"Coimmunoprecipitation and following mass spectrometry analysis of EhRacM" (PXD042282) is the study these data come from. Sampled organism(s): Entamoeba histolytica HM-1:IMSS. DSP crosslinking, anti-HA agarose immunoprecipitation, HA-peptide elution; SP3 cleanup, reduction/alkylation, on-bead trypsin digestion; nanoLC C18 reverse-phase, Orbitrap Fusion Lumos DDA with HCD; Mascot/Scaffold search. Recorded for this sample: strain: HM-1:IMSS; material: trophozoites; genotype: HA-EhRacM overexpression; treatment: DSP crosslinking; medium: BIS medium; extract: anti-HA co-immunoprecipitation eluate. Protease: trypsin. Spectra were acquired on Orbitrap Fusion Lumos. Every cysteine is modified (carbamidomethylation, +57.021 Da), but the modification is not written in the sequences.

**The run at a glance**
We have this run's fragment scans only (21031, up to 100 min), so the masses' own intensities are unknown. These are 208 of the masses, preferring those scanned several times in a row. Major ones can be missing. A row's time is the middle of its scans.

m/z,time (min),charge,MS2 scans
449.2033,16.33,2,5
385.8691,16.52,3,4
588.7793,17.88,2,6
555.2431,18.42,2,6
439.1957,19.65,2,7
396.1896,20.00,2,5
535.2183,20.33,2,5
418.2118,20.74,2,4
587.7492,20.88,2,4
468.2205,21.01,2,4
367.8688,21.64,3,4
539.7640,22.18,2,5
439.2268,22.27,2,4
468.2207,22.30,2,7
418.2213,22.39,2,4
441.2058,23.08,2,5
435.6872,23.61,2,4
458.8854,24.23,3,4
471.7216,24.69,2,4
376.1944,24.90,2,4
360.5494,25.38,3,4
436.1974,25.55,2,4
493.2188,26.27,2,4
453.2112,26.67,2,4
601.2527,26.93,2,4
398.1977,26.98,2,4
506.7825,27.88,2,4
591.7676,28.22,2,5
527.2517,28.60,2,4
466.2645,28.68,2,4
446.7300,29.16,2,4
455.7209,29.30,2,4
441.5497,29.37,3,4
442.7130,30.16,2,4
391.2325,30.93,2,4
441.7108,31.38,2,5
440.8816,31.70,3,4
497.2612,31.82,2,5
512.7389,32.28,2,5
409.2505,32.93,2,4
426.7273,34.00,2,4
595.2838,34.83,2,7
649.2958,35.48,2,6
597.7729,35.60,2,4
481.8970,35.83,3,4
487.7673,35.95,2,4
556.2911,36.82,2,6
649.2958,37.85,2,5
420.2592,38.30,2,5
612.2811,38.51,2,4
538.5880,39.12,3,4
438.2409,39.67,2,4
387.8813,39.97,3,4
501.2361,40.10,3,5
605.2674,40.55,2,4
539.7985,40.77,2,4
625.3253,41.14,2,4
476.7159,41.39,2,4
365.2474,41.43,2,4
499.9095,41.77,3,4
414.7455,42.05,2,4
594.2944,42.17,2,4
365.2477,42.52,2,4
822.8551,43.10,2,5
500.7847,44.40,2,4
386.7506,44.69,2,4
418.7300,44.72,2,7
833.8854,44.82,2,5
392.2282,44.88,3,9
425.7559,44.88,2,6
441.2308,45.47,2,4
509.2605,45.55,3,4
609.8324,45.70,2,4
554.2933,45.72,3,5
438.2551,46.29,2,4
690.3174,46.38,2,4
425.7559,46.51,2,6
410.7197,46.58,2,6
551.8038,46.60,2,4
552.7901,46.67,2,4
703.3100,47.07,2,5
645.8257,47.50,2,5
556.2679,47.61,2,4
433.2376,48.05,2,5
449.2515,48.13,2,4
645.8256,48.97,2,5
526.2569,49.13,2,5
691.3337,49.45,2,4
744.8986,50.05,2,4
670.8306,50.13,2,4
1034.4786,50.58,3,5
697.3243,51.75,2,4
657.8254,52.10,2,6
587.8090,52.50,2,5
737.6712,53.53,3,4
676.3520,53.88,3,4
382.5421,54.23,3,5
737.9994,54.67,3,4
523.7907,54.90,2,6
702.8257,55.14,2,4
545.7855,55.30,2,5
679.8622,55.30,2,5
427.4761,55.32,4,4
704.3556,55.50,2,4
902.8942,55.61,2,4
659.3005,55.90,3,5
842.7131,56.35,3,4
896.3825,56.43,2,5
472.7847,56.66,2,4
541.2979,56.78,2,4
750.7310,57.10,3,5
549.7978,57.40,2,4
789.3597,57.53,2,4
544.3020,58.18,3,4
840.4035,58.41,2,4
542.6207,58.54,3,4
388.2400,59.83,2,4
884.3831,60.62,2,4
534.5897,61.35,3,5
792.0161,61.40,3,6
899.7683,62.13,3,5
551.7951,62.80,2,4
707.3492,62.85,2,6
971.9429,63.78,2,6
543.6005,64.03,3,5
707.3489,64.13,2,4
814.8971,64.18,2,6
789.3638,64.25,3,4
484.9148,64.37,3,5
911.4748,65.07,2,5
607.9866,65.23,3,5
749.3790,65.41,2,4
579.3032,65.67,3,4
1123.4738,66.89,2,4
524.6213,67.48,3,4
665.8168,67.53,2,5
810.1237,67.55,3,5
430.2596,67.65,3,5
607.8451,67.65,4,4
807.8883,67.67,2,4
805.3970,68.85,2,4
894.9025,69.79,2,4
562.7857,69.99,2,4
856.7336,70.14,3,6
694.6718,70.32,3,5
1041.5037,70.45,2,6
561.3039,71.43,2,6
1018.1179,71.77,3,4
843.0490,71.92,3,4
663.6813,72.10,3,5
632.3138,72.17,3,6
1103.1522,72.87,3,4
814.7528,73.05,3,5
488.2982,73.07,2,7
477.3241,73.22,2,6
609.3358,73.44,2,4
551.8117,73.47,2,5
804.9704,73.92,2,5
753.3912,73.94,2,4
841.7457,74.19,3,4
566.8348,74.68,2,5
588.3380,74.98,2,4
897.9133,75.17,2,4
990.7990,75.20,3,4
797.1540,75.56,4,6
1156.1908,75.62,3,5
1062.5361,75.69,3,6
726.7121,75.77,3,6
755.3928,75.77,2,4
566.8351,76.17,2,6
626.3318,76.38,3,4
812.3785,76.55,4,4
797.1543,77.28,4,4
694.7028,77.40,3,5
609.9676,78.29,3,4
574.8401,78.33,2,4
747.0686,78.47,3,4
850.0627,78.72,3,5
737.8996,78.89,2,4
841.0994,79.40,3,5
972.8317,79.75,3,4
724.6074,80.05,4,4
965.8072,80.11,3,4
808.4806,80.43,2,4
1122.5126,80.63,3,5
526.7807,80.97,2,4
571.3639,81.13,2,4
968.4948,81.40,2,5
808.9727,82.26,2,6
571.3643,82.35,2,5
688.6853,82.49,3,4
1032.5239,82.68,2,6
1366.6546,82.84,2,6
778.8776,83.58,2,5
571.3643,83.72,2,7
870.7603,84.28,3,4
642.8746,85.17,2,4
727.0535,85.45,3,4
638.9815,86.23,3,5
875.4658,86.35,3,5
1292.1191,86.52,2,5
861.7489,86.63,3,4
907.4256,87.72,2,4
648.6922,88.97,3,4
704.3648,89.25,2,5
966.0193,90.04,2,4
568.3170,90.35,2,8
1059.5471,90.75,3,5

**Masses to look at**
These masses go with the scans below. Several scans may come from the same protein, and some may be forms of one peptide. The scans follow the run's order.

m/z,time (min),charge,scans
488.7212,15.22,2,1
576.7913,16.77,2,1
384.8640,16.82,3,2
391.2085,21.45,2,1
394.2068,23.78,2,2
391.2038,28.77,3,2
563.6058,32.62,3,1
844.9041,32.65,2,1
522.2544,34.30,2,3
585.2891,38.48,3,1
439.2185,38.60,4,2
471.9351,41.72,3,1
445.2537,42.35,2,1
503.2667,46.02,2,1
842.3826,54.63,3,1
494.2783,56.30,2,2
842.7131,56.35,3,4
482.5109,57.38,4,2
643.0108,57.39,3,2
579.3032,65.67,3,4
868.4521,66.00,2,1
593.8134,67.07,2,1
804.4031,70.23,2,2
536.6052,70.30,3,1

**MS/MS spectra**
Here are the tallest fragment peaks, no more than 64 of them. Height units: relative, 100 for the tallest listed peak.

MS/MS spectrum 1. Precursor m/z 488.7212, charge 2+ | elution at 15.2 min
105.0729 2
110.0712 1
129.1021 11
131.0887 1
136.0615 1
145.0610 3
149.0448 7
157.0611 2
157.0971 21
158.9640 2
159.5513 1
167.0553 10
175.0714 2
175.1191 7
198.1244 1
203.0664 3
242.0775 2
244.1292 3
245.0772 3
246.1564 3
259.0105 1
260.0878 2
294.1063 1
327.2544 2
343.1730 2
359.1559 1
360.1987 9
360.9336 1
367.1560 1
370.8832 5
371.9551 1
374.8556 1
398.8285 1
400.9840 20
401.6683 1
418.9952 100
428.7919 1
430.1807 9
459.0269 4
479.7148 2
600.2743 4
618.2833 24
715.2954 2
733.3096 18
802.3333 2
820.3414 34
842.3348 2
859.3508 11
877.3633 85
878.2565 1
Peak identities:
y1	175.12
y2	246.16
y3	360.20
y5	618.28
y6	733.31
y6^2+	367.16
y7	820.34
y8	877.36
b2	157.10
b3	244.13
b4	359.16
y3-NH3	343.17
y5-H2O	600.27
y6-H2O	715.30
y7-H2O^2+	401.67
y8-H2O	859.35
y8-H2O^2+	430.18
a2	129.10
precursor-H2O^2+	479.71
int(GS)	145.06
int(SD-CO)	175.07
int(SD)	203.07
int(GSD-H2O)	242.08
int(DE)	245.08
int(GSD)	260.09
Possible identities:
#1 VGSDEENAR (confidence 99%)
Source protein: Malate dehydrogenase, putative (EHI_165350, C4M213)

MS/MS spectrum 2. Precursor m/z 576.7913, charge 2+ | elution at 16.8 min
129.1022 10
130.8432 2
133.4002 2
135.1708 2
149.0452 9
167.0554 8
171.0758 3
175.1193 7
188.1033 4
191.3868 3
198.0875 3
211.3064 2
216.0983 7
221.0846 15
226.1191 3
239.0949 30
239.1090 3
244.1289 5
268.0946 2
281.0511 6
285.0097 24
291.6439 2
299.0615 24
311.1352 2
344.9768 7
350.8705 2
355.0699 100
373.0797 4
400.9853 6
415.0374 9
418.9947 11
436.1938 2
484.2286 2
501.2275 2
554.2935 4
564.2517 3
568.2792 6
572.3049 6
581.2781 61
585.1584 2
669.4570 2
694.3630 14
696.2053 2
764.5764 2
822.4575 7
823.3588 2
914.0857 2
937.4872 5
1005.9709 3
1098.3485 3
Peak identities:
y1	175.12
y4	484.23
y5	581.28
y6	694.36
y7	822.46
y8	937.49
b2	216.10
b5	572.30
y5-NH3	564.25
b2-H2O	198.09
b5-H2O	554.29
a2	188.10
precursor-NH3^2+	568.28
Possible identities:
#1 NTDKLPGHDR (confidence 99%)
Source protein: Malate dehydrogenase, putative (EHI_165350, C4M213)

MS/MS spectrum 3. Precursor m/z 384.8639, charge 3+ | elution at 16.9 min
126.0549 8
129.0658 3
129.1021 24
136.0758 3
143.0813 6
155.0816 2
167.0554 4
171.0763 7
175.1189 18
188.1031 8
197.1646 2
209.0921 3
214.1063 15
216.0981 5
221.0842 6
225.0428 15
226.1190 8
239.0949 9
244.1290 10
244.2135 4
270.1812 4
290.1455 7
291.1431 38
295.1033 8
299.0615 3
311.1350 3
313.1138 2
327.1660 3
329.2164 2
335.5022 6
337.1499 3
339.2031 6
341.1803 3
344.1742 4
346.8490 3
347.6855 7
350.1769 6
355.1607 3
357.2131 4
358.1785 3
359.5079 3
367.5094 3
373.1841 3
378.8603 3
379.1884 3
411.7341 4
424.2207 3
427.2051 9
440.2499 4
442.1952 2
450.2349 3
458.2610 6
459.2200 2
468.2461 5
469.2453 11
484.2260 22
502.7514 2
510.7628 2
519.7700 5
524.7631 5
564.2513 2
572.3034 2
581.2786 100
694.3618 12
The same neutral mass as scan 2, in a different charge state and at about the same time. Shared peaks include that scan's b2, b5, y1, y4, y5 and y6.
Peak identities:
y1	175.12
y2	290.15
y3	427.21
y3^2+	214.11
y4	484.23
y5	581.28
y5^2+	291.14
y6	694.36
y6^2+	347.69
y7^2+	411.73
y8^2+	469.25
y9^2+	519.77
y9^3+	346.85
b2	216.10
b4	459.22
b5	572.30
y5-NH3	564.25
y9-H2O^2+	510.76
b3-H2O	313.11
b4-NH3	442.20
a2	188.10
precursor-H2O^3+	378.86
precursor-NH3^3+	379.19
int(PG)	155.08
int(DK)	244.13
int(DKL)	357.21
int(TDKL)	458.26
Possible identities:
#1 NTDKLPGHDR (confidence 99%)
Source protein: Malate dehydrogenase, putative (EHI_165350, C4M213)

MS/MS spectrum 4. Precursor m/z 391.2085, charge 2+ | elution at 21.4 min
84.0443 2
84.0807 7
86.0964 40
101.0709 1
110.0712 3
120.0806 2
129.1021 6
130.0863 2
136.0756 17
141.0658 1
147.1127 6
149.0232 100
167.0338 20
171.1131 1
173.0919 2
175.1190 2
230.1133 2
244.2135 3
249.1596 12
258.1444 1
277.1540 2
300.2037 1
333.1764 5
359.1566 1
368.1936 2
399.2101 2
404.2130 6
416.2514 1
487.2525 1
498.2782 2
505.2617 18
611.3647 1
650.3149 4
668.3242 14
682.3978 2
Peak identities:
y1	147.11
y3	333.18
y4	404.21
y5	505.26
y6	668.32
b2	277.15
y1-H2O	129.10
y1-NH3	130.09
y2-H2O	258.14
y5-H2O	487.25
y6-H2O	650.31
a2	249.16
int(TA)	173.09
int(TAG)	230.11
int(TAGE)	359.16
Imm-E-H2O	84.04
Imm-K-NH3	84.08
Imm-L/I	86.10
Imm-Y	136.08
Possible identities:
#1 IYTAGEK (confidence 99%)
Source protein: Malate dehydrogenase, putative (EHI_165350, C4M213)

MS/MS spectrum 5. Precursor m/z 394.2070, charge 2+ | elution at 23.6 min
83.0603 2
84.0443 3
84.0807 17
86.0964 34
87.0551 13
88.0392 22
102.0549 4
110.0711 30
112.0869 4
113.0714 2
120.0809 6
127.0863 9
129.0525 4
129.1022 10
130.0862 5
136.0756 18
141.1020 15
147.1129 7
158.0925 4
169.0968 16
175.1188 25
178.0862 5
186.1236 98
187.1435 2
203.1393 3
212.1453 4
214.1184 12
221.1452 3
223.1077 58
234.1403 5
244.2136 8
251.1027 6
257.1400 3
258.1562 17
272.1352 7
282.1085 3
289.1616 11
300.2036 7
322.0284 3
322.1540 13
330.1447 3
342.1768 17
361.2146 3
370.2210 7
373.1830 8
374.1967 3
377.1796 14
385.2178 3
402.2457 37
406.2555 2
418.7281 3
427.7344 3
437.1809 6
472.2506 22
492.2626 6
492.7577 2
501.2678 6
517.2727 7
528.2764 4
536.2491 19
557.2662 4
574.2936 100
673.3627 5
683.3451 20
Peak identities:
y1	175.12
y2	289.16
y3	402.25
y4	517.27
y5	574.29
y6	673.36
b2	214.12
y1-NH3	158.09
y2-NH3	272.14
y3-NH3	385.22
y5-NH3	557.27
a1	87.06
a2	186.12
Imm-L/I	86.10
Imm-D	88.04
Imm-R-NH3	112.09
Possible identities:
#1 NVGDINR (confidence 99%)
Source protein: Malate dehydrogenase, putative (EHI_165350, C4M213)

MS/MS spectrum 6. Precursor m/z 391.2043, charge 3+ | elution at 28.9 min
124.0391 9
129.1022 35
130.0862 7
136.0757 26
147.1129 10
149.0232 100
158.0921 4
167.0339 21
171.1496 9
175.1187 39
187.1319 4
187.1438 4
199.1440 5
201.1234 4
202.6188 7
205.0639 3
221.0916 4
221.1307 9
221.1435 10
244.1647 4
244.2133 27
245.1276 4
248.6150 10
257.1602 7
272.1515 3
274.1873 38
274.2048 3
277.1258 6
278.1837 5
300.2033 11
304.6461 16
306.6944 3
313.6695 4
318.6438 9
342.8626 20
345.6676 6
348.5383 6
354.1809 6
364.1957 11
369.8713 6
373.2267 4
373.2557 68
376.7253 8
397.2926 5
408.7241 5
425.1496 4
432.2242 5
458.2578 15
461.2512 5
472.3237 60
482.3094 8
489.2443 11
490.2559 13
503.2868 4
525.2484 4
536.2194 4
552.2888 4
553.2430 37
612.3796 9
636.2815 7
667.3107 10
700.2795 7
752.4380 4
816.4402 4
Peak identities:
y1	175.12
y2	274.19
y3	373.26
y3^2+	187.13
y4	472.32
b4^2+	248.62
b5	553.24
b5^2+	277.13
b6	700.28
y1-NH3	158.09
y2-NH3	257.16
y6-CH4SO	612.38
y8-CH4SO	816.44
b4-CH4SO	432.22
b5-CH4SO	489.24
b5-NH3	536.22
b6-CH4SO	636.28
a5	525.25
precursor-CH4SO^3+	369.87
int(YGM[+15.9949]G)	425.15
Imm-Y	136.08
Possible identities:
#1 KYGM[+15.9949]GM[+15.9949]VVVR (confidence 99%)
Source protein: Malate dehydrogenase, putative (EHI_165350, C4M213)

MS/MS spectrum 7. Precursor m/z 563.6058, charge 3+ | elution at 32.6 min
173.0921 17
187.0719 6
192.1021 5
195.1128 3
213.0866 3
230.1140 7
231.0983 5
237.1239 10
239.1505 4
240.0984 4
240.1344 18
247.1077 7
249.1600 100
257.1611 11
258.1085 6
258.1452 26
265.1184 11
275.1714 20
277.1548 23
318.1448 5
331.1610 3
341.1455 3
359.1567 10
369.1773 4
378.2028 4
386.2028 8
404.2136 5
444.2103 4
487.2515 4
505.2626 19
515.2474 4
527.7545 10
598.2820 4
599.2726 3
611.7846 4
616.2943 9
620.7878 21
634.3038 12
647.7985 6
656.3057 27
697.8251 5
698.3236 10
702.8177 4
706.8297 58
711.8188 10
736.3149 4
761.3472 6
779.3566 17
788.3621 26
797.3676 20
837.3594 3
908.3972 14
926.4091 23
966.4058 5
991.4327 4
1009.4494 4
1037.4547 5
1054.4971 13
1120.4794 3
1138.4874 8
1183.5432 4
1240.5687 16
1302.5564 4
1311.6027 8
Compared with scan 4, the neutral mass is about 907.39 Da heavier. Recurring here: scan 4's b2. Shifted by that mass: scan 4's y1 to 1054.50 (y8 here), y3 to 1240.57 (y10 here), y4 to 1311.60 (y11 here).
Peak identities:
y2	275.17
y3	404.21
y4	505.26
y5	634.30
y6	797.37
y7	926.41
y8	1054.50
y8^2+	527.75
y9	1183.54
y10	1240.57
y10^2+	620.79
y11	1311.60
y11^2+	656.31
y12^2+	706.83
y13^2+	788.36
b2	277.15
b3	378.20
y2-H2O	257.16
y2-NH3	258.15
y3-H2O	386.20
y4-H2O	487.25
y5-H2O	616.29
y6-H2O	779.36
y7-H2O	908.40
y10-H2O^2+	611.78
y11-NH3^2+	647.80
y12-H2O^2+	697.83
y12-NH3^2+	698.32
a2	249.16
int(TA)	173.09
int(GE)	187.07
int(ET-H2O)	213.09
int(TAG)	230.11
int(ET)	231.10
int(YT-CO)	237.12
int(EQ-H2O)	240.10
int(YT-H2O)	247.11
int(EQ)	258.11
int(YT)	265.12
int(TEQ-H2O)	341.15
int(TEQ)	359.16
int(GEKE)	444.21
Possible identities:
#1 IYTAGEKEYETEQK (confidence 99%)
Source protein: Malate dehydrogenase, putative (EHI_165350, C4M213)

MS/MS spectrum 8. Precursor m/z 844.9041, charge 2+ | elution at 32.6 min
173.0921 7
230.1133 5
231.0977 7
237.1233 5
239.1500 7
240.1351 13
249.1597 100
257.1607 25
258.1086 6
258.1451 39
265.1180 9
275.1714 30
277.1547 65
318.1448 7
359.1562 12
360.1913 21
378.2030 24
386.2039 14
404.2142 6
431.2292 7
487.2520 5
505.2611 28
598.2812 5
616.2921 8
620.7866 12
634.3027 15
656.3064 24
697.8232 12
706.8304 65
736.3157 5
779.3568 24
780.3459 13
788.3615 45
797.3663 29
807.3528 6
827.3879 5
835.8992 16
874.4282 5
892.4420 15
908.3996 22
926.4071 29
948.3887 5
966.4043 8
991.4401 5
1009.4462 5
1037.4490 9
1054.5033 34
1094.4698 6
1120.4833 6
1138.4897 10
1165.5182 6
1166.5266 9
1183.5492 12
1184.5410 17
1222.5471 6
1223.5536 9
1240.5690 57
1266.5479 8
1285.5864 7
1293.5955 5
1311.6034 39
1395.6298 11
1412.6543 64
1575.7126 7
Same neutral mass as scan 7, in a different charge state and at about the same time. The peaks in common include that scan's y8, y9, y10, y10^2+, y11, y11^2+, y12^2+ and y13^2+.
Peak identities:
y2	275.17
y3	404.21
y4	505.26
y5	634.30
y6	797.37
y7	926.41
y8	1054.50
y9	1183.55
y10	1240.57
y10^2+	620.79
y11	1311.60
y11^2+	656.31
y12	1412.65
y12^2+	706.83
y13	1575.71
y13^2+	788.36
b2	277.15
b3	378.20
b8	892.44
b10	1184.54
b11	1285.59
y2-H2O	257.16
y2-NH3	258.15
y3-H2O	386.20
y4-H2O	487.25
y5-H2O	616.29
y6-H2O	779.36
y6-NH3	780.35
y7-H2O	908.40
y10-H2O	1222.55
y11-H2O	1293.60
y12-NH3	1395.63
y12-H2O^2+	697.82
b3-H2O	360.19
b4-H2O	431.23
b8-H2O	874.43
b10-H2O	1166.53
a2	249.16
precursor-H2O^2+	835.90
int(TA)	173.09
int(TAG)	230.11
int(ET)	231.10
int(YT-CO)	237.12
int(EQ)	258.11
int(YT)	265.12
int(TEQ)	359.16
y10-H2O 13C	1223.55
Possible identities:
#1 IYTAGEKEYETEQK (confidence 99%)
Source protein: Malate dehydrogenase, putative (EHI_165350, C4M213)

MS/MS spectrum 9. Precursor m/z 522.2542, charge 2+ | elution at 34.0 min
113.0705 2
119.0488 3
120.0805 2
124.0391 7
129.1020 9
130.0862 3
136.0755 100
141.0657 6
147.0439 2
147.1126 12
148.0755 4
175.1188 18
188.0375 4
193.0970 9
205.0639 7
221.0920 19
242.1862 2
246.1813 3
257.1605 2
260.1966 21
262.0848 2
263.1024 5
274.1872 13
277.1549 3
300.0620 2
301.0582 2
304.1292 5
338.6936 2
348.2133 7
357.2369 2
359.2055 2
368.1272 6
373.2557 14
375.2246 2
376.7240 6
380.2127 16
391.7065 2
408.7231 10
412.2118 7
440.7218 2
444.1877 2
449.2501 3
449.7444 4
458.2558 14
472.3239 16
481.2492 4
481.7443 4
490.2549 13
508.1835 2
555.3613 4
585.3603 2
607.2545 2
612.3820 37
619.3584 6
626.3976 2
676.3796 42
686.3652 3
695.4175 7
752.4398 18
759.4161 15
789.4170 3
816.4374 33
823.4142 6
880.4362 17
Relative to scan 6, the neutral mass is about 128.10 Da lighter. Recurring here: scan 6's y1, y2, y3 and y4.
Peak identities:
y1	175.12
y2	274.19
y3	373.26
y4	472.32
y5	619.36
y6	676.38
y6^2+	338.69
y7	823.41
y7^2+	412.21
y8	880.44
y8^2+	440.72
b2	221.09
b3	368.13
y2-NH3	257.16
y5-CH4SO	555.36
y6-CH4SO	612.38
y7-CH4SO	759.42
y7-CH4SO^2+	380.21
y8-CH4SO	816.44
y8-CH4SO^2+	408.72
b3-CH4SO	304.13
b5-CH4SO	508.18
b6-CH4SO	607.25
a2	193.10
precursor-CH4SO^2+	490.25
int(GM[+15.9949])	205.06
int(GM[+15.9949]G)	262.08
Imm-Y	136.08
Possible identities:
#1 YGM[+15.9949]GM[+15.9949]VVVR (confidence 99%)
Source protein: Malate dehydrogenase, putative (EHI_165350, C4M213)

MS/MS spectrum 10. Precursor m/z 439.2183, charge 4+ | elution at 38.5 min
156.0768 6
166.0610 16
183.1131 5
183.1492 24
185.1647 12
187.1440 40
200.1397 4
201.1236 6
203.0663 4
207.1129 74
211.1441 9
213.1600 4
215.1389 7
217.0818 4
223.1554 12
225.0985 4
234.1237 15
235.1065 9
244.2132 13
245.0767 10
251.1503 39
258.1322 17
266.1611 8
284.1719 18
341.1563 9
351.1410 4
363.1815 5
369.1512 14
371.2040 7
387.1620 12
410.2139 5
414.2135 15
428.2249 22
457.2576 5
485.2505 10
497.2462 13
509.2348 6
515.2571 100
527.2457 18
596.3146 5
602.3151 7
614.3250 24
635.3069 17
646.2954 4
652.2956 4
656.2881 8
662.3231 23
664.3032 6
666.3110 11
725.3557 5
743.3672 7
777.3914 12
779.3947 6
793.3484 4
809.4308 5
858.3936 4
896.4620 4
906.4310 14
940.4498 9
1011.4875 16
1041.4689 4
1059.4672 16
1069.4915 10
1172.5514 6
Peak identities:
y2	284.17
y3	371.20
y4	428.22
y5	515.26
y5^2+	258.13
y6	614.33
y7	743.37
y8	858.39
y11	1059.47
y12	1172.55
y13^2+	635.31
b2	235.11
b4	485.25
b8	809.43
b9	896.46
b10	1011.49
y2-H2O	266.16
y4-H2O	410.21
y5-H2O	497.25
y6-H2O	596.31
y7-H2O	725.36
y7-H2O^2+	363.18
b4-H2O^2+	234.12
a2	207.11
a4	457.26
int(PL-CO)	183.15
int(SD)	203.07
int(PL)	211.14
int(DE-CO)	217.08
int(LH-CO)	223.16
int(SH)	225.10
int(DE)	245.08
int(LH)	251.15
int(SGSH)	369.15
int(YLH)	414.21
int(PLGGSD)	527.25
Possible identities:
#1 AYLHPLGGSDEVSGSHK (confidence 99%)
Source protein: Malate dehydrogenase, putative (EHI_165350, C4M213)

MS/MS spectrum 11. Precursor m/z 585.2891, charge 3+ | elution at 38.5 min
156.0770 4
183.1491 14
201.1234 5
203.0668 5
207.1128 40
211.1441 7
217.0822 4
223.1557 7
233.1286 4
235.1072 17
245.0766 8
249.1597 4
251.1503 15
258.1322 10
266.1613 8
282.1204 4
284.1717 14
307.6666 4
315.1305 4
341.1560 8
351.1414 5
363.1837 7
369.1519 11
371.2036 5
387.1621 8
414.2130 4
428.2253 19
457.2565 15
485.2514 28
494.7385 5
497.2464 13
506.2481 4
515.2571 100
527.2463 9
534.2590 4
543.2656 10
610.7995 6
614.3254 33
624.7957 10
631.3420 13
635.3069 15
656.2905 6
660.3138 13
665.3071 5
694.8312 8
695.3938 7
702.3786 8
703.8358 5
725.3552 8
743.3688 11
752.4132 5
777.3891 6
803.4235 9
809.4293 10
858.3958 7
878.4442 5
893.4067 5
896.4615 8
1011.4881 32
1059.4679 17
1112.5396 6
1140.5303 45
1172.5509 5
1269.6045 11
The same neutral mass as scan 10, at another charge and at about the same time. The peaks in common include scan 10's y5, y5^2+, y6, y7, y8, y11, y12 and y13^2+.
Peak identities:
y2	284.17
y3	371.20
y4	428.23
y5	515.26
y5^2+	258.13
y6	614.33
y6^2+	307.67
y7	743.37
y8	858.40
y11	1059.47
y12	1172.55
y13	1269.60
y13^2+	635.31
y14^2+	703.84
b2	235.11
b4	485.25
b6	695.39
b7	752.41
b8	809.43
b9	896.46
b10	1011.49
b10^2+	506.25
b11	1140.53
y2-H2O	266.16
y5-H2O	497.25
y7-H2O	725.36
y7-H2O^2+	363.18
y14-H2O^2+	694.83
b9-H2O	878.44
a2	207.11
a4	457.26
a11	1112.54
int(PL-CO)	183.15
int(SD)	203.07
int(PL)	211.14
int(DE-CO)	217.08
int(LH-CO)	223.16
int(DE)	245.08
int(LH)	251.15
int(GSH)	282.12
int(SGSH)	369.15
int(YLH)	414.21
int(PLGGSD)	527.25
Possible identities:
#1 AYLHPLGGSDEVSGSHK (confidence 99%)
Source protein: Malate dehydrogenase, putative (EHI_165350, C4M213)

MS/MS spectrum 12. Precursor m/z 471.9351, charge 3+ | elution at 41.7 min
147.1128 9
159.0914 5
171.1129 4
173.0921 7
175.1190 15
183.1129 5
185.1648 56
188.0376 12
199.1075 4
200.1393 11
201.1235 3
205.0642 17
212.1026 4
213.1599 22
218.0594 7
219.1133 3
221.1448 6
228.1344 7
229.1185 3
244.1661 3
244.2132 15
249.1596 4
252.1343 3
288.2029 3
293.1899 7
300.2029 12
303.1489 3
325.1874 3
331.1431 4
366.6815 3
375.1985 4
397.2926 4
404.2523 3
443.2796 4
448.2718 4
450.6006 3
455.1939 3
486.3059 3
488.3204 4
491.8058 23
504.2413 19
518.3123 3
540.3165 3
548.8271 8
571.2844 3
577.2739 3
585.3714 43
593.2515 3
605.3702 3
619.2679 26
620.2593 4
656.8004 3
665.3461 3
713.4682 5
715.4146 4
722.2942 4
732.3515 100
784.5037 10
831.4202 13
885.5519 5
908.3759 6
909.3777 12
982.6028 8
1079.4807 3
Peak identities:
y1	175.12
y2	288.20
y4	488.32
y5	585.37
y5^2+	293.19
y6	713.47
y7	784.50
y8	885.55
y8^2+	443.28
y9	982.60
y9^2+	491.81
y10^2+	548.83
y11^2+	605.37
b2	205.06
y10-NH3^2+	540.32
precursor-CH4SO^3+	450.60
int(INP)	325.19
Possible identities:
#1 GM[+15.9949]INPTAKPSIIR (confidence 99%)
Source protein: Malate dehydrogenase, putative (EHI_165350, C4M213)
Another precursor seems to contribute: LVLDEAER (2+), giving b2 213.16, y3 375.20, y4 504.24, y5 619.27, y6 732.35, y7 831.42

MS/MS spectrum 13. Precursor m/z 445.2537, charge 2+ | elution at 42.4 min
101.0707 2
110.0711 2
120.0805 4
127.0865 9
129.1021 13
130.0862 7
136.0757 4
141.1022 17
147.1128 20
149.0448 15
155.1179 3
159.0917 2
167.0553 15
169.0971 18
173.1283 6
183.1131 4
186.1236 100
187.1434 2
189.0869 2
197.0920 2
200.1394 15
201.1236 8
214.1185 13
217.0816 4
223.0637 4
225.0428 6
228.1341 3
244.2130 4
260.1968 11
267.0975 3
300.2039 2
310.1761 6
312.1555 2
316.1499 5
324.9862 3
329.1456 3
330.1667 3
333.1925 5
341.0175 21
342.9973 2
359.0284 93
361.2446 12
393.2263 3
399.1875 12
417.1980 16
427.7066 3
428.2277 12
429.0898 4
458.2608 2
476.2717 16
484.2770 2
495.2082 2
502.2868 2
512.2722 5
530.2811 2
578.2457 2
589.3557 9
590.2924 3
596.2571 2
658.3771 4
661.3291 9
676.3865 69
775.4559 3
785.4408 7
Peak identities:
y1	147.11
y2	260.20
y3	361.24
y4	476.27
y5	589.36
y6	676.39
y7	775.46
b2	214.12
y1-H2O	129.10
y1-NH3	130.09
y4-H2O	458.26
y6-H2O	658.38
b2-NH3	197.09
a2	186.12
int(SI-CO)	173.13
int(SI-H2O)	183.11
int(DT-CO)	189.09
int(SI)	201.12
int(DT)	217.08
int(IDT-H2O)	312.16
int(SID)	316.15
int(IDT)	330.17
int(SIDT)	417.20
Possible identities:
#1 NVSIDTIK (confidence 99%)
Source protein: Malate dehydrogenase, putative (EHI_165350, C4M213)

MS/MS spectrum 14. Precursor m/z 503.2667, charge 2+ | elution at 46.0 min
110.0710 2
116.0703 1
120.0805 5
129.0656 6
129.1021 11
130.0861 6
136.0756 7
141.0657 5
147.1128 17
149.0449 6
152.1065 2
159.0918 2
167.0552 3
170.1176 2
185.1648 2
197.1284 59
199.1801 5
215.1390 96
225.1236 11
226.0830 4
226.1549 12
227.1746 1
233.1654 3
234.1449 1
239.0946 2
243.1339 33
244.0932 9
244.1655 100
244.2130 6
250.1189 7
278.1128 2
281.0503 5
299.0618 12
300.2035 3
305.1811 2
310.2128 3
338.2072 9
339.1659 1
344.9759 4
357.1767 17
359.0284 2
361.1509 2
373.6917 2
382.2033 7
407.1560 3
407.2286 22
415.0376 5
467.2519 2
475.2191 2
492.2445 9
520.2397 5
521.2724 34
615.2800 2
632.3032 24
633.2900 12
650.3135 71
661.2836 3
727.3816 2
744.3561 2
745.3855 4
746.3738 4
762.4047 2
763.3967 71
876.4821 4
Peak identities:
y1	147.11
y2	244.17
y3	407.23
y4	521.27
y5	650.31
y6	763.40
y6^2+	382.20
y7	876.48
b2	243.13
y1-H2O	129.10
y1-NH3	130.09
y2-H2O	226.15
y5-H2O	632.30
y5-NH3	633.29
y6-H2O	745.39
y6-NH3	746.37
y6-NH3^2+	373.69
b2-H2O	225.12
b3-H2O	338.21
b4-H2O	467.25
b6-H2O	744.36
a2	215.14
int(LL-CO)	199.18
int(EN-H2O)	226.08
int(LL)	227.17
int(EN)	244.09
int(NY-CO)	250.12
int(NY)	278.11
int(LEN-H2O)	339.17
int(LEN)	357.18
int(ENY)	407.16
int(LENY)	520.24
Imm-Y	136.08
Possible identities:
#1 ELLENYPK (confidence 99%)
Source protein: Malate dehydrogenase, putative (EHI_165350, C4M213)

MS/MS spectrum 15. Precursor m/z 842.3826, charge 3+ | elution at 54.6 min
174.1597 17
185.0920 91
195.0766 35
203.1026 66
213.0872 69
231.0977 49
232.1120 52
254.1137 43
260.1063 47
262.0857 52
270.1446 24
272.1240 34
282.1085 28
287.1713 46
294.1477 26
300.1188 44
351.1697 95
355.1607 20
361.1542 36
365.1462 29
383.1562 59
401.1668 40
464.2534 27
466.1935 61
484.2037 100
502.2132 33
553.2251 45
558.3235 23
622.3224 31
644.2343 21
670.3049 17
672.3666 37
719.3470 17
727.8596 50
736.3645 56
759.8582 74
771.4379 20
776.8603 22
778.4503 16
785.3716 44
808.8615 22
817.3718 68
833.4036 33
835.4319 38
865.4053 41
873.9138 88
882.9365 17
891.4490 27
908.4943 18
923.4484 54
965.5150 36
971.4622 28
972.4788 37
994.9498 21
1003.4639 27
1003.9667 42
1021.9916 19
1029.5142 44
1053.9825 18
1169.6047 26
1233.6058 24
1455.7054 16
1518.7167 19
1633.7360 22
Peak identities:
y2	294.15
y3	351.17
y4	464.25
y6	622.32
y7	736.36
y8	835.43
y10	1029.51
y12	1233.61
y15	1518.72
y15^2+	759.86
y16	1633.74
y16^2+	817.37
y17^2+	873.91
y18^2+	923.45
y19^2+	1003.46
y20^2+	1053.98
b2	231.10
y3-CH4SO	287.17
y6-CH4SO	558.32
y7-CH4SO	672.37
y8-CH4SO	771.44
y9-CH4SO	908.49
y10-CH4SO	965.52
y12-CH4SO	1169.60
y15-CH4SO^2+	727.86
y16-CH4SO^2+	785.37
y16-NH3^2+	808.86
y17-NH3^2+	865.41
y18-CH4SO^2+	891.45
y19-CH4SO^2+	971.46
y19-NH3^2+	994.95
y20-CH4SO^2+	1021.99
b2-H2O	213.09
b3-H2O	300.12
b4-H2O	401.17
b5-H2O	502.21
a2	203.10
int(CV-CO)	232.11
int(CV)	260.11
int(TC)	262.09
int(TCV)	361.15
y19^2+ 13C	1003.97
Possible identities:
#1 ETSTTCVLDGNNGFGHVNGTIGM[+15.9949]K (confidence 99%)
Source protein: Malate dehydrogenase, putative (EHI_165350, C4M213)

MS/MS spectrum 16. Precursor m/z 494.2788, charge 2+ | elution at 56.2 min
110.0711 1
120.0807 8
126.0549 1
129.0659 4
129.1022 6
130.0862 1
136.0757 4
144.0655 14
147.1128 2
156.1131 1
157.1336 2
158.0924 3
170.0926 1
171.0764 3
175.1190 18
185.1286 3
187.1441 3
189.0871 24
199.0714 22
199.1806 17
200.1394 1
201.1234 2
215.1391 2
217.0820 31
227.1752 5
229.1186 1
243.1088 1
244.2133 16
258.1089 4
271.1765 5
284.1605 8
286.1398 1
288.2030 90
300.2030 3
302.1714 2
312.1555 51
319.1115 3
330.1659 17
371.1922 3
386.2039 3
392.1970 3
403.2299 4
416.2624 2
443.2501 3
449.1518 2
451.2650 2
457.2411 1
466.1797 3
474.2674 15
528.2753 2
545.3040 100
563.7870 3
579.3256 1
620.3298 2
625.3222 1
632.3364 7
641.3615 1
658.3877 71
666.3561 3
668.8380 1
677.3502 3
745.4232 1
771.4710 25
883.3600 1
Peak identities:
y1	175.12
y2	288.20
y3	403.23
y4	474.27
y5	545.30
y6	658.39
y7	771.47
b2	217.08
b3	330.17
b4	443.25
y1-NH3	158.09
y2-NH3	271.18
y3-NH3	386.20
y4-NH3	457.24
y5-NH3	528.28
y6-NH3	641.36
b2-H2O	199.07
b3-H2O	312.16
a2	189.09
a3	302.17
int(IA-CO)	157.13
int(IA)	185.13
int(TL-CO)	187.14
int(LI-CO)	199.18
int(DL-CO)	201.12
int(TL)	215.14
int(LI)	227.18
int(DL)	229.12
int(AAD)	258.11
int(IAAD)	371.19
Possible identities:
#1 DTLIAADLR (confidence 99%)
Source protein: Malate dehydrogenase, putative (EHI_165350, C4M213)

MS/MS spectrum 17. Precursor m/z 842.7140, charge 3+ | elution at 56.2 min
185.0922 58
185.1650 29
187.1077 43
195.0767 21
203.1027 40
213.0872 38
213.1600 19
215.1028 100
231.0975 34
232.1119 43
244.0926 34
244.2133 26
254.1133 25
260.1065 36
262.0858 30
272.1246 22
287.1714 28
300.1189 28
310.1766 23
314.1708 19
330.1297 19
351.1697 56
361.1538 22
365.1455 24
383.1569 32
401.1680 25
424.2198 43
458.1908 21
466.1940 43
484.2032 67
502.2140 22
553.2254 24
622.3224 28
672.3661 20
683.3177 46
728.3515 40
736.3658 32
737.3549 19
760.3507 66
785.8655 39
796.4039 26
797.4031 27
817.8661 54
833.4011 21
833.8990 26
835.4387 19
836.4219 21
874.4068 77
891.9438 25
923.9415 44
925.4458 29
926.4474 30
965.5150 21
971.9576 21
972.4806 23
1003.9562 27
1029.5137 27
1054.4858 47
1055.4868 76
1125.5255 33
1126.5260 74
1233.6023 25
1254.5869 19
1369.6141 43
Compared with scan 15, this peptide measures about 0.99 Da heavier. Recurring here: that scan's b2, y3, y6, y7, y8, y10 and y12. Moved by the same mass, divided by the ion's charge: that scan's y15^2+ to 760.35, y16^2+ to 817.87, y17^2+ to 874.41, y18^2+ to 923.94, y19^2+ to 1003.96.
Peak identities:
y3	351.17
y6	622.32
y7	736.37
y8	835.44
y10	1029.51
y12	1233.60
y15^2+	760.35
y16^2+	817.87
y17^2+	874.41
y18^2+	923.94
y19^2+	1003.96
y20^2+	1054.49
b2	231.10
y3-CH4SO	287.17
y7-CH4SO	672.37
y10-CH4SO	965.52
y15-CH4SO^2+	728.35
y16-CH4SO^2+	785.87
y18-CH4SO^2+	891.94
y19-CH4SO^2+	971.96
b2-H2O	213.09
b3-H2O	300.12
b4-H2O	401.17
b5-H2O	502.21
a2	203.10
int(TCV)	361.15
Possible identities:
#1 ETSTTCVLDGNN[+0.9840]GFGHVNGTIGM[+15.9949]K (confidence 80%)
#2 ETSTTCVLDGN[+0.9840]NGFGHVNGTIGM[+15.9949]K (confidence 15%)
Positional isomers that this scan does not fully resolve.
Source protein: Malate dehydrogenase, putative (EHI_165350, C4M213)

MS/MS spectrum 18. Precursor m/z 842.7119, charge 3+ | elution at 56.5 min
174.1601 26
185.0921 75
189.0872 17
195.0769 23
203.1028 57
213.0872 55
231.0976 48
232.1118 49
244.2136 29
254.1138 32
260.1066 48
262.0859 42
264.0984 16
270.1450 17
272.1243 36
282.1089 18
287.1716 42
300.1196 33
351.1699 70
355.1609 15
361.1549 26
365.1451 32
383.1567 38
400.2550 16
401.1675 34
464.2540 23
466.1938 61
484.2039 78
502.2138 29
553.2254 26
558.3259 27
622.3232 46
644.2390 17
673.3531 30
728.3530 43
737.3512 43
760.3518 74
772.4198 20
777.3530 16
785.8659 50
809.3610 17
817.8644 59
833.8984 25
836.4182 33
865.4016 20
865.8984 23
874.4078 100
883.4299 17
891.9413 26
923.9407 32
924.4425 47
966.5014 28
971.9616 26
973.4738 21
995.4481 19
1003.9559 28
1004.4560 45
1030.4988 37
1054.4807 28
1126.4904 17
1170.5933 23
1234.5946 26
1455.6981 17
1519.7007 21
Against scan 15, the neutral mass is about 0.99 Da heavier. Recurring here: scan 15's b2, y3, y4 and y6. Moved by the same mass: that scan's y7 to 737.35, y8 to 836.42, y10 to 1030.50, y12 to 1234.59, y15 to 1519.70.
Peak identities:
y3	351.17
y4	464.25
y6	622.32
y7	737.35
y8	836.42
y9	973.47
y10	1030.50
y12	1234.59
y15	1519.70
y15^2+	760.35
y16^2+	817.86
y17^2+	874.41
y18^2+	923.94
y19^2+	1003.96
y20^2+	1054.48
b2	231.10
y3-CH4SO	287.17
y4-CH4SO	400.26
y6-CH4SO	558.33
y7-CH4SO	673.35
y8-CH4SO	772.42
y10-CH4SO	966.50
y12-CH4SO	1170.59
y15-CH4SO	1455.70
y15-CH4SO^2+	728.35
y16-CH4SO^2+	785.87
y17-H2O^2+	865.40
y17-NH3^2+	865.90
y18-CH4SO^2+	891.94
y19-CH4SO^2+	971.96
y19-NH3^2+	995.45
b2-H2O	213.09
b3-H2O	300.12
b4-H2O	401.17
b5-H2O	502.21
a2	203.10
int(TS)	189.09
int(CV-CO)	232.11
int(CV)	260.11
int(TC)	262.09
int(VN[+0.9840]G)	272.12
int(TCV)	361.15
y18^2+ 13C	924.44
y19^2+ 13C	1004.46
Possible identities:
#1 ETSTTCVLDGNNGFGHVN[+0.9840]GTIGM[+15.9949]K (confidence 99%)
Source protein: Malate dehydrogenase, putative (EHI_165350, C4M213)

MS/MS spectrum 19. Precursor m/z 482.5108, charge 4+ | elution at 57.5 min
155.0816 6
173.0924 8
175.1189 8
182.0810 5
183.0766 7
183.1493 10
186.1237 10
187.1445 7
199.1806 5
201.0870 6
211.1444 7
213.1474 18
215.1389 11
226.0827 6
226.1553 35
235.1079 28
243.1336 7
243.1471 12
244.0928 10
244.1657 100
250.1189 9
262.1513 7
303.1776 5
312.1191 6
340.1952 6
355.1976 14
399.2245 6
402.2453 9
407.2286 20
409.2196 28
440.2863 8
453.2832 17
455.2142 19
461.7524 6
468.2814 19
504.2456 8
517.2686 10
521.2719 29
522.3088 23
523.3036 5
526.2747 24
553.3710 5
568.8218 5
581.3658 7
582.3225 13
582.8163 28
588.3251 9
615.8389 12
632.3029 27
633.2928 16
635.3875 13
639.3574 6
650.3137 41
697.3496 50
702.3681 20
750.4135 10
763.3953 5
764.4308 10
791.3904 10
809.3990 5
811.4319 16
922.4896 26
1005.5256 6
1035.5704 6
Compared with scan 14, the neutral mass is about 921.50 Da heavier. Recurring here: that scan's y2, y3, y4, y5 and y6.
Peak identities:
y2	244.17
y3	407.23
y4	521.27
y5	650.31
y6	763.40
y8	1005.53
y10^2+	615.84
b3	243.15
b4	340.20
b5	453.28
b6	582.32
b7	697.35
b9	922.49
b9^2+	461.75
b10^2+	526.27
b11^2+	582.82
b12^2+	639.36
y2-H2O	226.16
y4-NH3	504.25
y5-H2O	632.30
y5-NH3	633.29
b10-H2O^2+	517.27
int(PI-CO)	183.15
int(GK)	186.12
int(PI)	211.14
int(IE-CO)	215.14
int(EN-H2O)	226.08
int(IE)	243.13
int(EN)	244.09
int(PKE)	355.20
int(PIED)	455.21
int(KPIE)	468.28
int(PKELL)	581.37
Possible identities:
#1 GGKPIEDPKELLENYPK (confidence 99%)
Source protein: Malate dehydrogenase, putative (EHI_165350, C4M213)

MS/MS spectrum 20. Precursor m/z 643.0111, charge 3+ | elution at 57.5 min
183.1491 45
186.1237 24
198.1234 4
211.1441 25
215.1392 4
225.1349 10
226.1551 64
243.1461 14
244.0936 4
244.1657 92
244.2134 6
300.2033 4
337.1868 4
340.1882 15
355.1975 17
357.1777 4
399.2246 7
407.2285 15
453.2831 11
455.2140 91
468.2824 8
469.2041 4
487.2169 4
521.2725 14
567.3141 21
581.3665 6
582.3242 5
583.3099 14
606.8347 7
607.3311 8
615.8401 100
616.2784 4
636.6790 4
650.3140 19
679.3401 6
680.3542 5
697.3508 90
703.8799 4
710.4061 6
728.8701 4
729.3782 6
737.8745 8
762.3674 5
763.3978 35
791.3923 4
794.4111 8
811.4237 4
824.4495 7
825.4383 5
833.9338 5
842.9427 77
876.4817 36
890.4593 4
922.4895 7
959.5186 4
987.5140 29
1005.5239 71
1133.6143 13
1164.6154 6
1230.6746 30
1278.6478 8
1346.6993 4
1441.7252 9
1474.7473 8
The same neutral mass as scan 19, in a different charge state and at about the same time. Recurring here: that scan's b7, y2, y3, y4, y5, y6, y8 and y10^2+.
Peak identities:
y2	244.17
y3	407.23
y4	521.27
y5	650.31
y6	763.40
y7	876.48
y8	1005.52
y9	1133.61
y9^2+	567.31
y10	1230.67
y10^2+	615.84
y12	1474.75
y12^2+	737.87
y14^2+	842.94
b3	243.15
b5	453.28
b6	582.32
b7	697.35
b8	794.41
b11	1164.62
b13^2+	703.88
y2-H2O	226.16
y8-H2O	987.51
y10-H2O^2+	606.83
y10-NH3^2+	607.33
y12-H2O^2+	728.87
b3-H2O	225.13
b7-H2O	679.34
int(PI-CO)	183.15
int(GK)	186.12
int(PI)	211.14
int(EN)	244.09
int(PKE-H2O)	337.19
int(PIE)	340.19
int(PKE)	355.20
int(LEN)	357.18
int(PIED)	455.21
int(KPIE)	468.28
int(PKELL)	581.37
int(PKELLE)	710.41
y12-H2O^2+ 13C	729.38
Possible identities:
#1 GGKPIEDPKELLENYPK (confidence 99%)
Source protein: Malate dehydrogenase, putative (EHI_165350, C4M213)

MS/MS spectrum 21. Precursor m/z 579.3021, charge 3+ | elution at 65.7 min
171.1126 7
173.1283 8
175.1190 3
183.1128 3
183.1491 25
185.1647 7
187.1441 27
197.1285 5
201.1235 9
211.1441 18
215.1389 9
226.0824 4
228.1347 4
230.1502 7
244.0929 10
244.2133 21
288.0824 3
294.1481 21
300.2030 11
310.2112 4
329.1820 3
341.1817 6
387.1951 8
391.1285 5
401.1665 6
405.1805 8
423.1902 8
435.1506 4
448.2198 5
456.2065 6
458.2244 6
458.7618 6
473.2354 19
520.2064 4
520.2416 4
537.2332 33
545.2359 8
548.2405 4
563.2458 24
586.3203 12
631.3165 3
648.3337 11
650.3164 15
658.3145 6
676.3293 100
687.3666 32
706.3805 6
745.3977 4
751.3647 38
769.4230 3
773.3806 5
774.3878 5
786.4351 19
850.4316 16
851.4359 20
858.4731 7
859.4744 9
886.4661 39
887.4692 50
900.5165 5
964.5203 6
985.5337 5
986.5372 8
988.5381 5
Peak identities:
y2	294.15
y3	423.19
y4	537.23
y5	650.32
y6	751.36
y7	850.43
b4	448.22
b5	563.25
b6	676.33
b7	773.38
b7^2+	387.20
b8	886.47
b9	985.53
y2-CH4SO	230.15
y3-H2O	405.18
y4-CH4SO	473.24
y4-NH3	520.21
y5-CH4SO	586.32
y6-CH4SO	687.37
y7-CH4SO	786.44
b5-H2O	545.24
b6-H2O	658.31
a6	648.33
a8	858.47
int(VT-CO)	173.13
int(VT-H2O)	183.11
int(LP-CO)	183.15
int(TI-CO)	187.14
int(TI-H2O)	197.13
int(VT)	201.12
int(LP)	211.14
int(TI)	215.14
int(NE-H2O)	226.08
int(IN)	228.13
int(NE)	244.09
int(GDD)	288.08
int(PLV)	310.21
int(TIN)	329.18
int(NEM[+15.9949])	391.13
int(GDDL)	401.17
int(FGDD)	435.15
int(TINE)	458.22
Possible identities:
#1 KFGDDLPLVTINEM[+15.9949]K (confidence 99%)
Source protein: Malate dehydrogenase, putative (EHI_165350, C4M213)

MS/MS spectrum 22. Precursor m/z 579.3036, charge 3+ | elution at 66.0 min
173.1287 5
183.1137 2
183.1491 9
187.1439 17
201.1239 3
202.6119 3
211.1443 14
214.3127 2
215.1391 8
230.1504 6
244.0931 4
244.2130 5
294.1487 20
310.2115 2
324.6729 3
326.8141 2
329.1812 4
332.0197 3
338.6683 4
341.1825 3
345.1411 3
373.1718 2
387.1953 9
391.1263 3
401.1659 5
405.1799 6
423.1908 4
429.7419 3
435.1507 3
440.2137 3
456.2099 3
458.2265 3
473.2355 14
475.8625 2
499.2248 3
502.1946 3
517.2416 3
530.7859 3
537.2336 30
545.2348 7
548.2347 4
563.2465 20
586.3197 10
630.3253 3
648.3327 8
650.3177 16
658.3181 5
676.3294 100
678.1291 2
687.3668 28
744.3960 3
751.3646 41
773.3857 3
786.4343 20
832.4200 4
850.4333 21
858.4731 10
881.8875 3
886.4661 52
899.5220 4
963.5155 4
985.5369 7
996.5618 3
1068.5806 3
Same precursor as scan 21 and at about the same time. The peaks in common include that scan's b8, b9, y2, y3, y4, y5, y6 and y7.
Peak identities:
y2	294.15
y3	423.19
y4	537.23
y5	650.32
y6	751.36
y7	850.43
y8	963.52
y9^2+	530.79
b5	563.25
b6	676.33
b6^2+	338.67
b7	773.39
b7^2+	387.20
b8	886.47
b9	985.54
y2-CH4SO	230.15
y3-H2O	405.18
y4-CH4SO	473.24
y5-CH4SO	586.32
y6-CH4SO	687.37
y7-CH4SO	786.43
y7-H2O	832.42
y8-CH4SO	899.52
b5-H2O	545.23
b6-H2O	658.32
b10-H2O	1068.58
a6	648.33
a8	858.47
int(VT-CO)	173.13
int(VT-H2O)	183.11
int(LP-CO)	183.15
int(TI-CO)	187.14
int(VT)	201.12
int(LP)	211.14
int(TI)	215.14
int(NE)	244.09
int(PLV)	310.21
int(TIN)	329.18
int(NEM[+15.9949])	391.13
int(GDDL)	401.17
int(FGDD)	435.15
int(TINE)	458.23
Possible identities:
#1 KFGDDLPLVTINEM[+15.9949]K (confidence 99%)
Source protein: Malate dehydrogenase, putative (EHI_165350, C4M213)

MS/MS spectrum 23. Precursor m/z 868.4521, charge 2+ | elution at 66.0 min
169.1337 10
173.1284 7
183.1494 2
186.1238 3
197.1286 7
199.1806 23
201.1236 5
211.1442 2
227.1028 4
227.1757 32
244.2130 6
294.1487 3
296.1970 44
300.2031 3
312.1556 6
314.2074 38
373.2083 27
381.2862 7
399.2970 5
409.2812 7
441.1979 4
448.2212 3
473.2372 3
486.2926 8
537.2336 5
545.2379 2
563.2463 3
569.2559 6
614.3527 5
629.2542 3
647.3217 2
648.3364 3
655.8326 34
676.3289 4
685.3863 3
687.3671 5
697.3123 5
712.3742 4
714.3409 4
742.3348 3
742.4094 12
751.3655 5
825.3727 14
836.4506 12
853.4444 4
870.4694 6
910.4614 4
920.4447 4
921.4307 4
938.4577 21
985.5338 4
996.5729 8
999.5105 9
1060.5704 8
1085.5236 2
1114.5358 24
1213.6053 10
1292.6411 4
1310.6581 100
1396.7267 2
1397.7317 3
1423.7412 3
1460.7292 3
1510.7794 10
The same neutral mass as scan 22, in a different charge state and at about the same time. The peaks in common include that scan's b5, b6, b9, y2, y4 and y6.
Peak identities:
y2	294.15
y4	537.23
y6	751.37
y9	1060.57
y13	1460.73
b4	448.22
b5	563.25
b6	676.33
b9	985.53
y4-CH4SO	473.24
y6-CH4SO	687.37
y9-CH4SO	996.57
y13-CH4SO	1396.73
b5-H2O	545.24
a6	648.34
precursor-CH4SO^2+	836.45
y13-CH4SO 13C	1397.73
Possible identities:
#1 KFGDDLPLVTINEM[+15.9949]K (confidence 90%)
Source protein: Malate dehydrogenase, putative (EHI_165350, C4M213)
Another precursor seems to contribute: LLSLPVDEQGAQLPEK (2+), giving b2 227.18, b3 314.21, y3 373.21, y4 486.29, y5 614.35, y6 685.39, y7 742.41, y8 870.47, y9 999.51, y10 1114.54, y11 1213.61, y12 1310.66, y13 1423.74, y14 1510.78

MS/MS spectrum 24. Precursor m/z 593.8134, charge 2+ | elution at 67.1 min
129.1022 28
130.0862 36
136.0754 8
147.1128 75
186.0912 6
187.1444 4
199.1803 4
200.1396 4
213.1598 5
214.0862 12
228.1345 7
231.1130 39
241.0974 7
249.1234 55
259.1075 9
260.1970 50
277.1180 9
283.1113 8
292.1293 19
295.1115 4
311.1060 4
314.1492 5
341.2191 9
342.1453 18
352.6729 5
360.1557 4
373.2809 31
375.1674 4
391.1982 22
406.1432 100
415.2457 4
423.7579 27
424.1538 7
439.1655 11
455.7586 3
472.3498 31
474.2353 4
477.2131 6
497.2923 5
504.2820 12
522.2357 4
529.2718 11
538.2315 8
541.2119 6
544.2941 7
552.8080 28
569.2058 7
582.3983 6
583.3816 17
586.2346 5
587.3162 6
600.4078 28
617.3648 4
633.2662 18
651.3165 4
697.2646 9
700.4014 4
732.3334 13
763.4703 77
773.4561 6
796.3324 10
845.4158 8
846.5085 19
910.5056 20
Peak identities:
y1	147.11
y2	260.20
y3	373.28
y4	472.35
y5	600.41
y6	763.47
y7	910.51
y7^2+	455.76
b2	277.12
b3	424.15
y1-H2O	129.10
y1-NH3	130.09
y5-NH3	583.38
y7-CH4SO	846.51
y7-CH4SO^2+	423.76
b2-H2O	259.11
b3-CH4SO	360.16
b3-H2O	406.14
b4-H2O	569.21
b5-H2O	697.26
b6-H2O	796.33
a2	249.12
int(QV-CO)	200.14
int(VL)	213.16
int(QV)	228.13
int(M[+15.9949]Y-CO)	283.11
int(YQ)	292.13
int(FM[+15.9949])	295.11
int(M[+15.9949]Y)	311.11
int(QVL)	341.22
int(YQV)	391.20
int(M[+15.9949]YQ)	439.17
int(YQVL)	504.28
int(M[+15.9949]YQV)	538.23
int(FM[+15.9949]YQ)	586.23
Imm-Y	136.08
Possible identities:
#1 EFM[+15.9949]YQVLLK (confidence 99%)
Source protein: Malate dehydrogenase, putative (EHI_165350, C4M213)

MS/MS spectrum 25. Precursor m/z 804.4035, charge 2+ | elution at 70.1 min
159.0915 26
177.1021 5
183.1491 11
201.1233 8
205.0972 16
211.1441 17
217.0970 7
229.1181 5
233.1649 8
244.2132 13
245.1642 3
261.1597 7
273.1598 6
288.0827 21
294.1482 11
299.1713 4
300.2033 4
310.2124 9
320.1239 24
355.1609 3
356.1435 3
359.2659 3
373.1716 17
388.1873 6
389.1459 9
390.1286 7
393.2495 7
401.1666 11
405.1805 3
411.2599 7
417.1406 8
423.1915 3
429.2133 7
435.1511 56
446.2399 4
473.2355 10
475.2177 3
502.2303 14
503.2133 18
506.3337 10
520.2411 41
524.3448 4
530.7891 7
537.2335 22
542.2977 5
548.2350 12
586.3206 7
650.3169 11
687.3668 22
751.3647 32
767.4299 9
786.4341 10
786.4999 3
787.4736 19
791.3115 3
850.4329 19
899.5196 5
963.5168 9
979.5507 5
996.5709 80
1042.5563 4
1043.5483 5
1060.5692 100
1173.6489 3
Compared with scan 21, the neutral mass is about 128.09 Da lighter. The peaks in common include scan 21's y2, y3, y4, y5, y6 and y7. Shifted by that mass: that scan's b4 to 320.12 (b3 here), b5 to 435.15 (b4 here), b6 to 548.24 (b5 here).
Peak identities:
y2	294.15
y3	423.19
y4	537.23
y5	650.32
y6	751.36
y7	850.43
y8	963.52
y9	1060.57
y9^2+	530.79
y10	1173.65
b2	205.10
b3	320.12
b4	435.15
b5	548.24
y3-H2O	405.18
y4-CH4SO	473.24
y5-CH4SO	586.32
y6-CH4SO	687.37
y7-CH4SO	786.43
y8-CH4SO	899.52
y9-CH4SO	996.57
y9-H2O	1042.56
y9-NH3	1043.55
b4-H2O	417.14
a2	177.10
a5	520.24
int(LP-CO)	183.15
int(VT)	201.12
int(LP)	211.14
int(DL)	229.12
int(GDD)	288.08
int(PLV)	310.21
int(GDDL)	401.17
int(PLVT)	411.26
int(PLVTI)	524.34
Possible identities:
#1 FGDDLPLVTINEM[+15.9949]K (confidence 99%)
Source protein: Malate dehydrogenase, putative (EHI_165350, C4M213)

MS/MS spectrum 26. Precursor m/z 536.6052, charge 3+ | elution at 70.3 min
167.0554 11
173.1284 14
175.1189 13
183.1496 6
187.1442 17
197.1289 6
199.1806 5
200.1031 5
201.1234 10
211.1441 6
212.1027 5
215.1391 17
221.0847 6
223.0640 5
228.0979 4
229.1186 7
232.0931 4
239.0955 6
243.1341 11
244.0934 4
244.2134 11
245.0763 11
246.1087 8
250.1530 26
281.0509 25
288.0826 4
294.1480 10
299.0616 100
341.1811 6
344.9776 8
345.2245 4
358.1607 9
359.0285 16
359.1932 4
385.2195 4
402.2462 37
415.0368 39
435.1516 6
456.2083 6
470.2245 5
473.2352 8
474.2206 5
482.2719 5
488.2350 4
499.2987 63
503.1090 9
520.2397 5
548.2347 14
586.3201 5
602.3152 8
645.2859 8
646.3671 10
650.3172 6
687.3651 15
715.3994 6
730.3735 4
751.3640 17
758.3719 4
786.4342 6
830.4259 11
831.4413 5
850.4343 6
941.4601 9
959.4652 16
Same neutral mass as scan 25, at another charge and at about the same time. The peaks in common include that scan's b4, b5, y2, y5, y6 and y7.
Peak identities:
y2	294.15
y5	650.32
y6	751.36
y7	850.43
b4	435.15
b5	548.23
b6	645.29
b7	758.37
y3-CH4SO	359.19
y4-CH4SO	473.24
y5-CH4SO	586.32
y6-CH4SO	687.37
y7-CH4SO	786.43
a5	520.24
a7	730.37
Possible identities:
#1 FGDDLPLVTINEM[+15.9949]K (confidence 90%)
Source protein: Malate dehydrogenase, putative (EHI_165350, C4M213)

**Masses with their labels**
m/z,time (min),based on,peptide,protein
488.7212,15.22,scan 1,VGSDEENAR,"Malate dehydrogenase, putative (C4M213)"
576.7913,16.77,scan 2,NTDKLPGHDR,"Malate dehydrogenase, putative (C4M213)"
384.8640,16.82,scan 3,NTDKLPGHDR,"Malate dehydrogenase, putative (C4M213)"
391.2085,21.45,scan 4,IYTAGEK,"Malate dehydrogenase, putative (C4M213)"
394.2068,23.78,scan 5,NVGDINR,"Malate dehydrogenase, putative (C4M213)"
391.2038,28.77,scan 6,KYGM[+15.9949]GM[+15.9949]VVVR,"Malate dehydrogenase, putative (C4M213)"
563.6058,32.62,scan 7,IYTAGEKEYETEQK,"Malate dehydrogenase, putative (C4M213)"
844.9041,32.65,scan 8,IYTAGEKEYETEQK,"Malate dehydrogenase, putative (C4M213)"
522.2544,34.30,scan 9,YGM[+15.9949]GM[+15.9949]VVVR,"Malate dehydrogenase, putative (C4M213)"
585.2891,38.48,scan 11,AYLHPLGGSDEVSGSHK,"Malate dehydrogenase, putative (C4M213)"
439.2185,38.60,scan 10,AYLHPLGGSDEVSGSHK,"Malate dehydrogenase, putative (C4M213)"
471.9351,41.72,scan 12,GM[+15.9949]INPTAKPSIIR,"Malate dehydrogenase, putative (C4M213)"
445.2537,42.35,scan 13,NVSIDTIK,"Malate dehydrogenase, putative (C4M213)"
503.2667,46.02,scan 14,ELLENYPK,"Malate dehydrogenase, putative (C4M213)"
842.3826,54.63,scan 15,ETSTTCVLDGNNGFGHVNGTIGM[+15.9949]K,"Malate dehydrogenase, putative (C4M213)"
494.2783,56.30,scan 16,DTLIAADLR,"Malate dehydrogenase, putative (C4M213)"
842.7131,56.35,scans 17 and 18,ETSTTCVLDGNNGFGHVN[+0.9840]GTIGM[+15.9949]K,"Malate dehydrogenase, putative (C4M213)"
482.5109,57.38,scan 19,GGKPIEDPKELLENYPK,"Malate dehydrogenase, putative (C4M213)"
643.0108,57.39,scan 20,GGKPIEDPKELLENYPK,"Malate dehydrogenase, putative (C4M213)"
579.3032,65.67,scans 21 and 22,KFGDDLPLVTINEM[+15.9949]K,"Malate dehydrogenase, putative (C4M213)"
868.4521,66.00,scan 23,KFGDDLPLVTINEM[+15.9949]K,"Malate dehydrogenase, putative (C4M213)"
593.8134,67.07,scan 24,EFM[+15.9949]YQVLLK,"Malate dehydrogenase, putative (C4M213)"
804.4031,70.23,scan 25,FGDDLPLVTINEM[+15.9949]K,"Malate dehydrogenase, putative (C4M213)"
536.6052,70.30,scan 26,FGDDLPLVTINEM[+15.9949]K,"Malate dehydrogenase, putative (C4M213)"

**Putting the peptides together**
- Scans 1, 2, 3, 4, 5, 6, 7, 8, 9, 10, 11, 12, 13, 14, 15, 16, 17, 18, 19, 20, 21, 22, 23, 24, 25 and 26: 17 peptides of Malate dehydrogenase, putative (EHI_165350, C4M213). These scans cover residues 8-33, 37-45, 66-102, 110-119, 211-227, 230-246, 303-309, 313-336 and 339-353 of its 365 residues.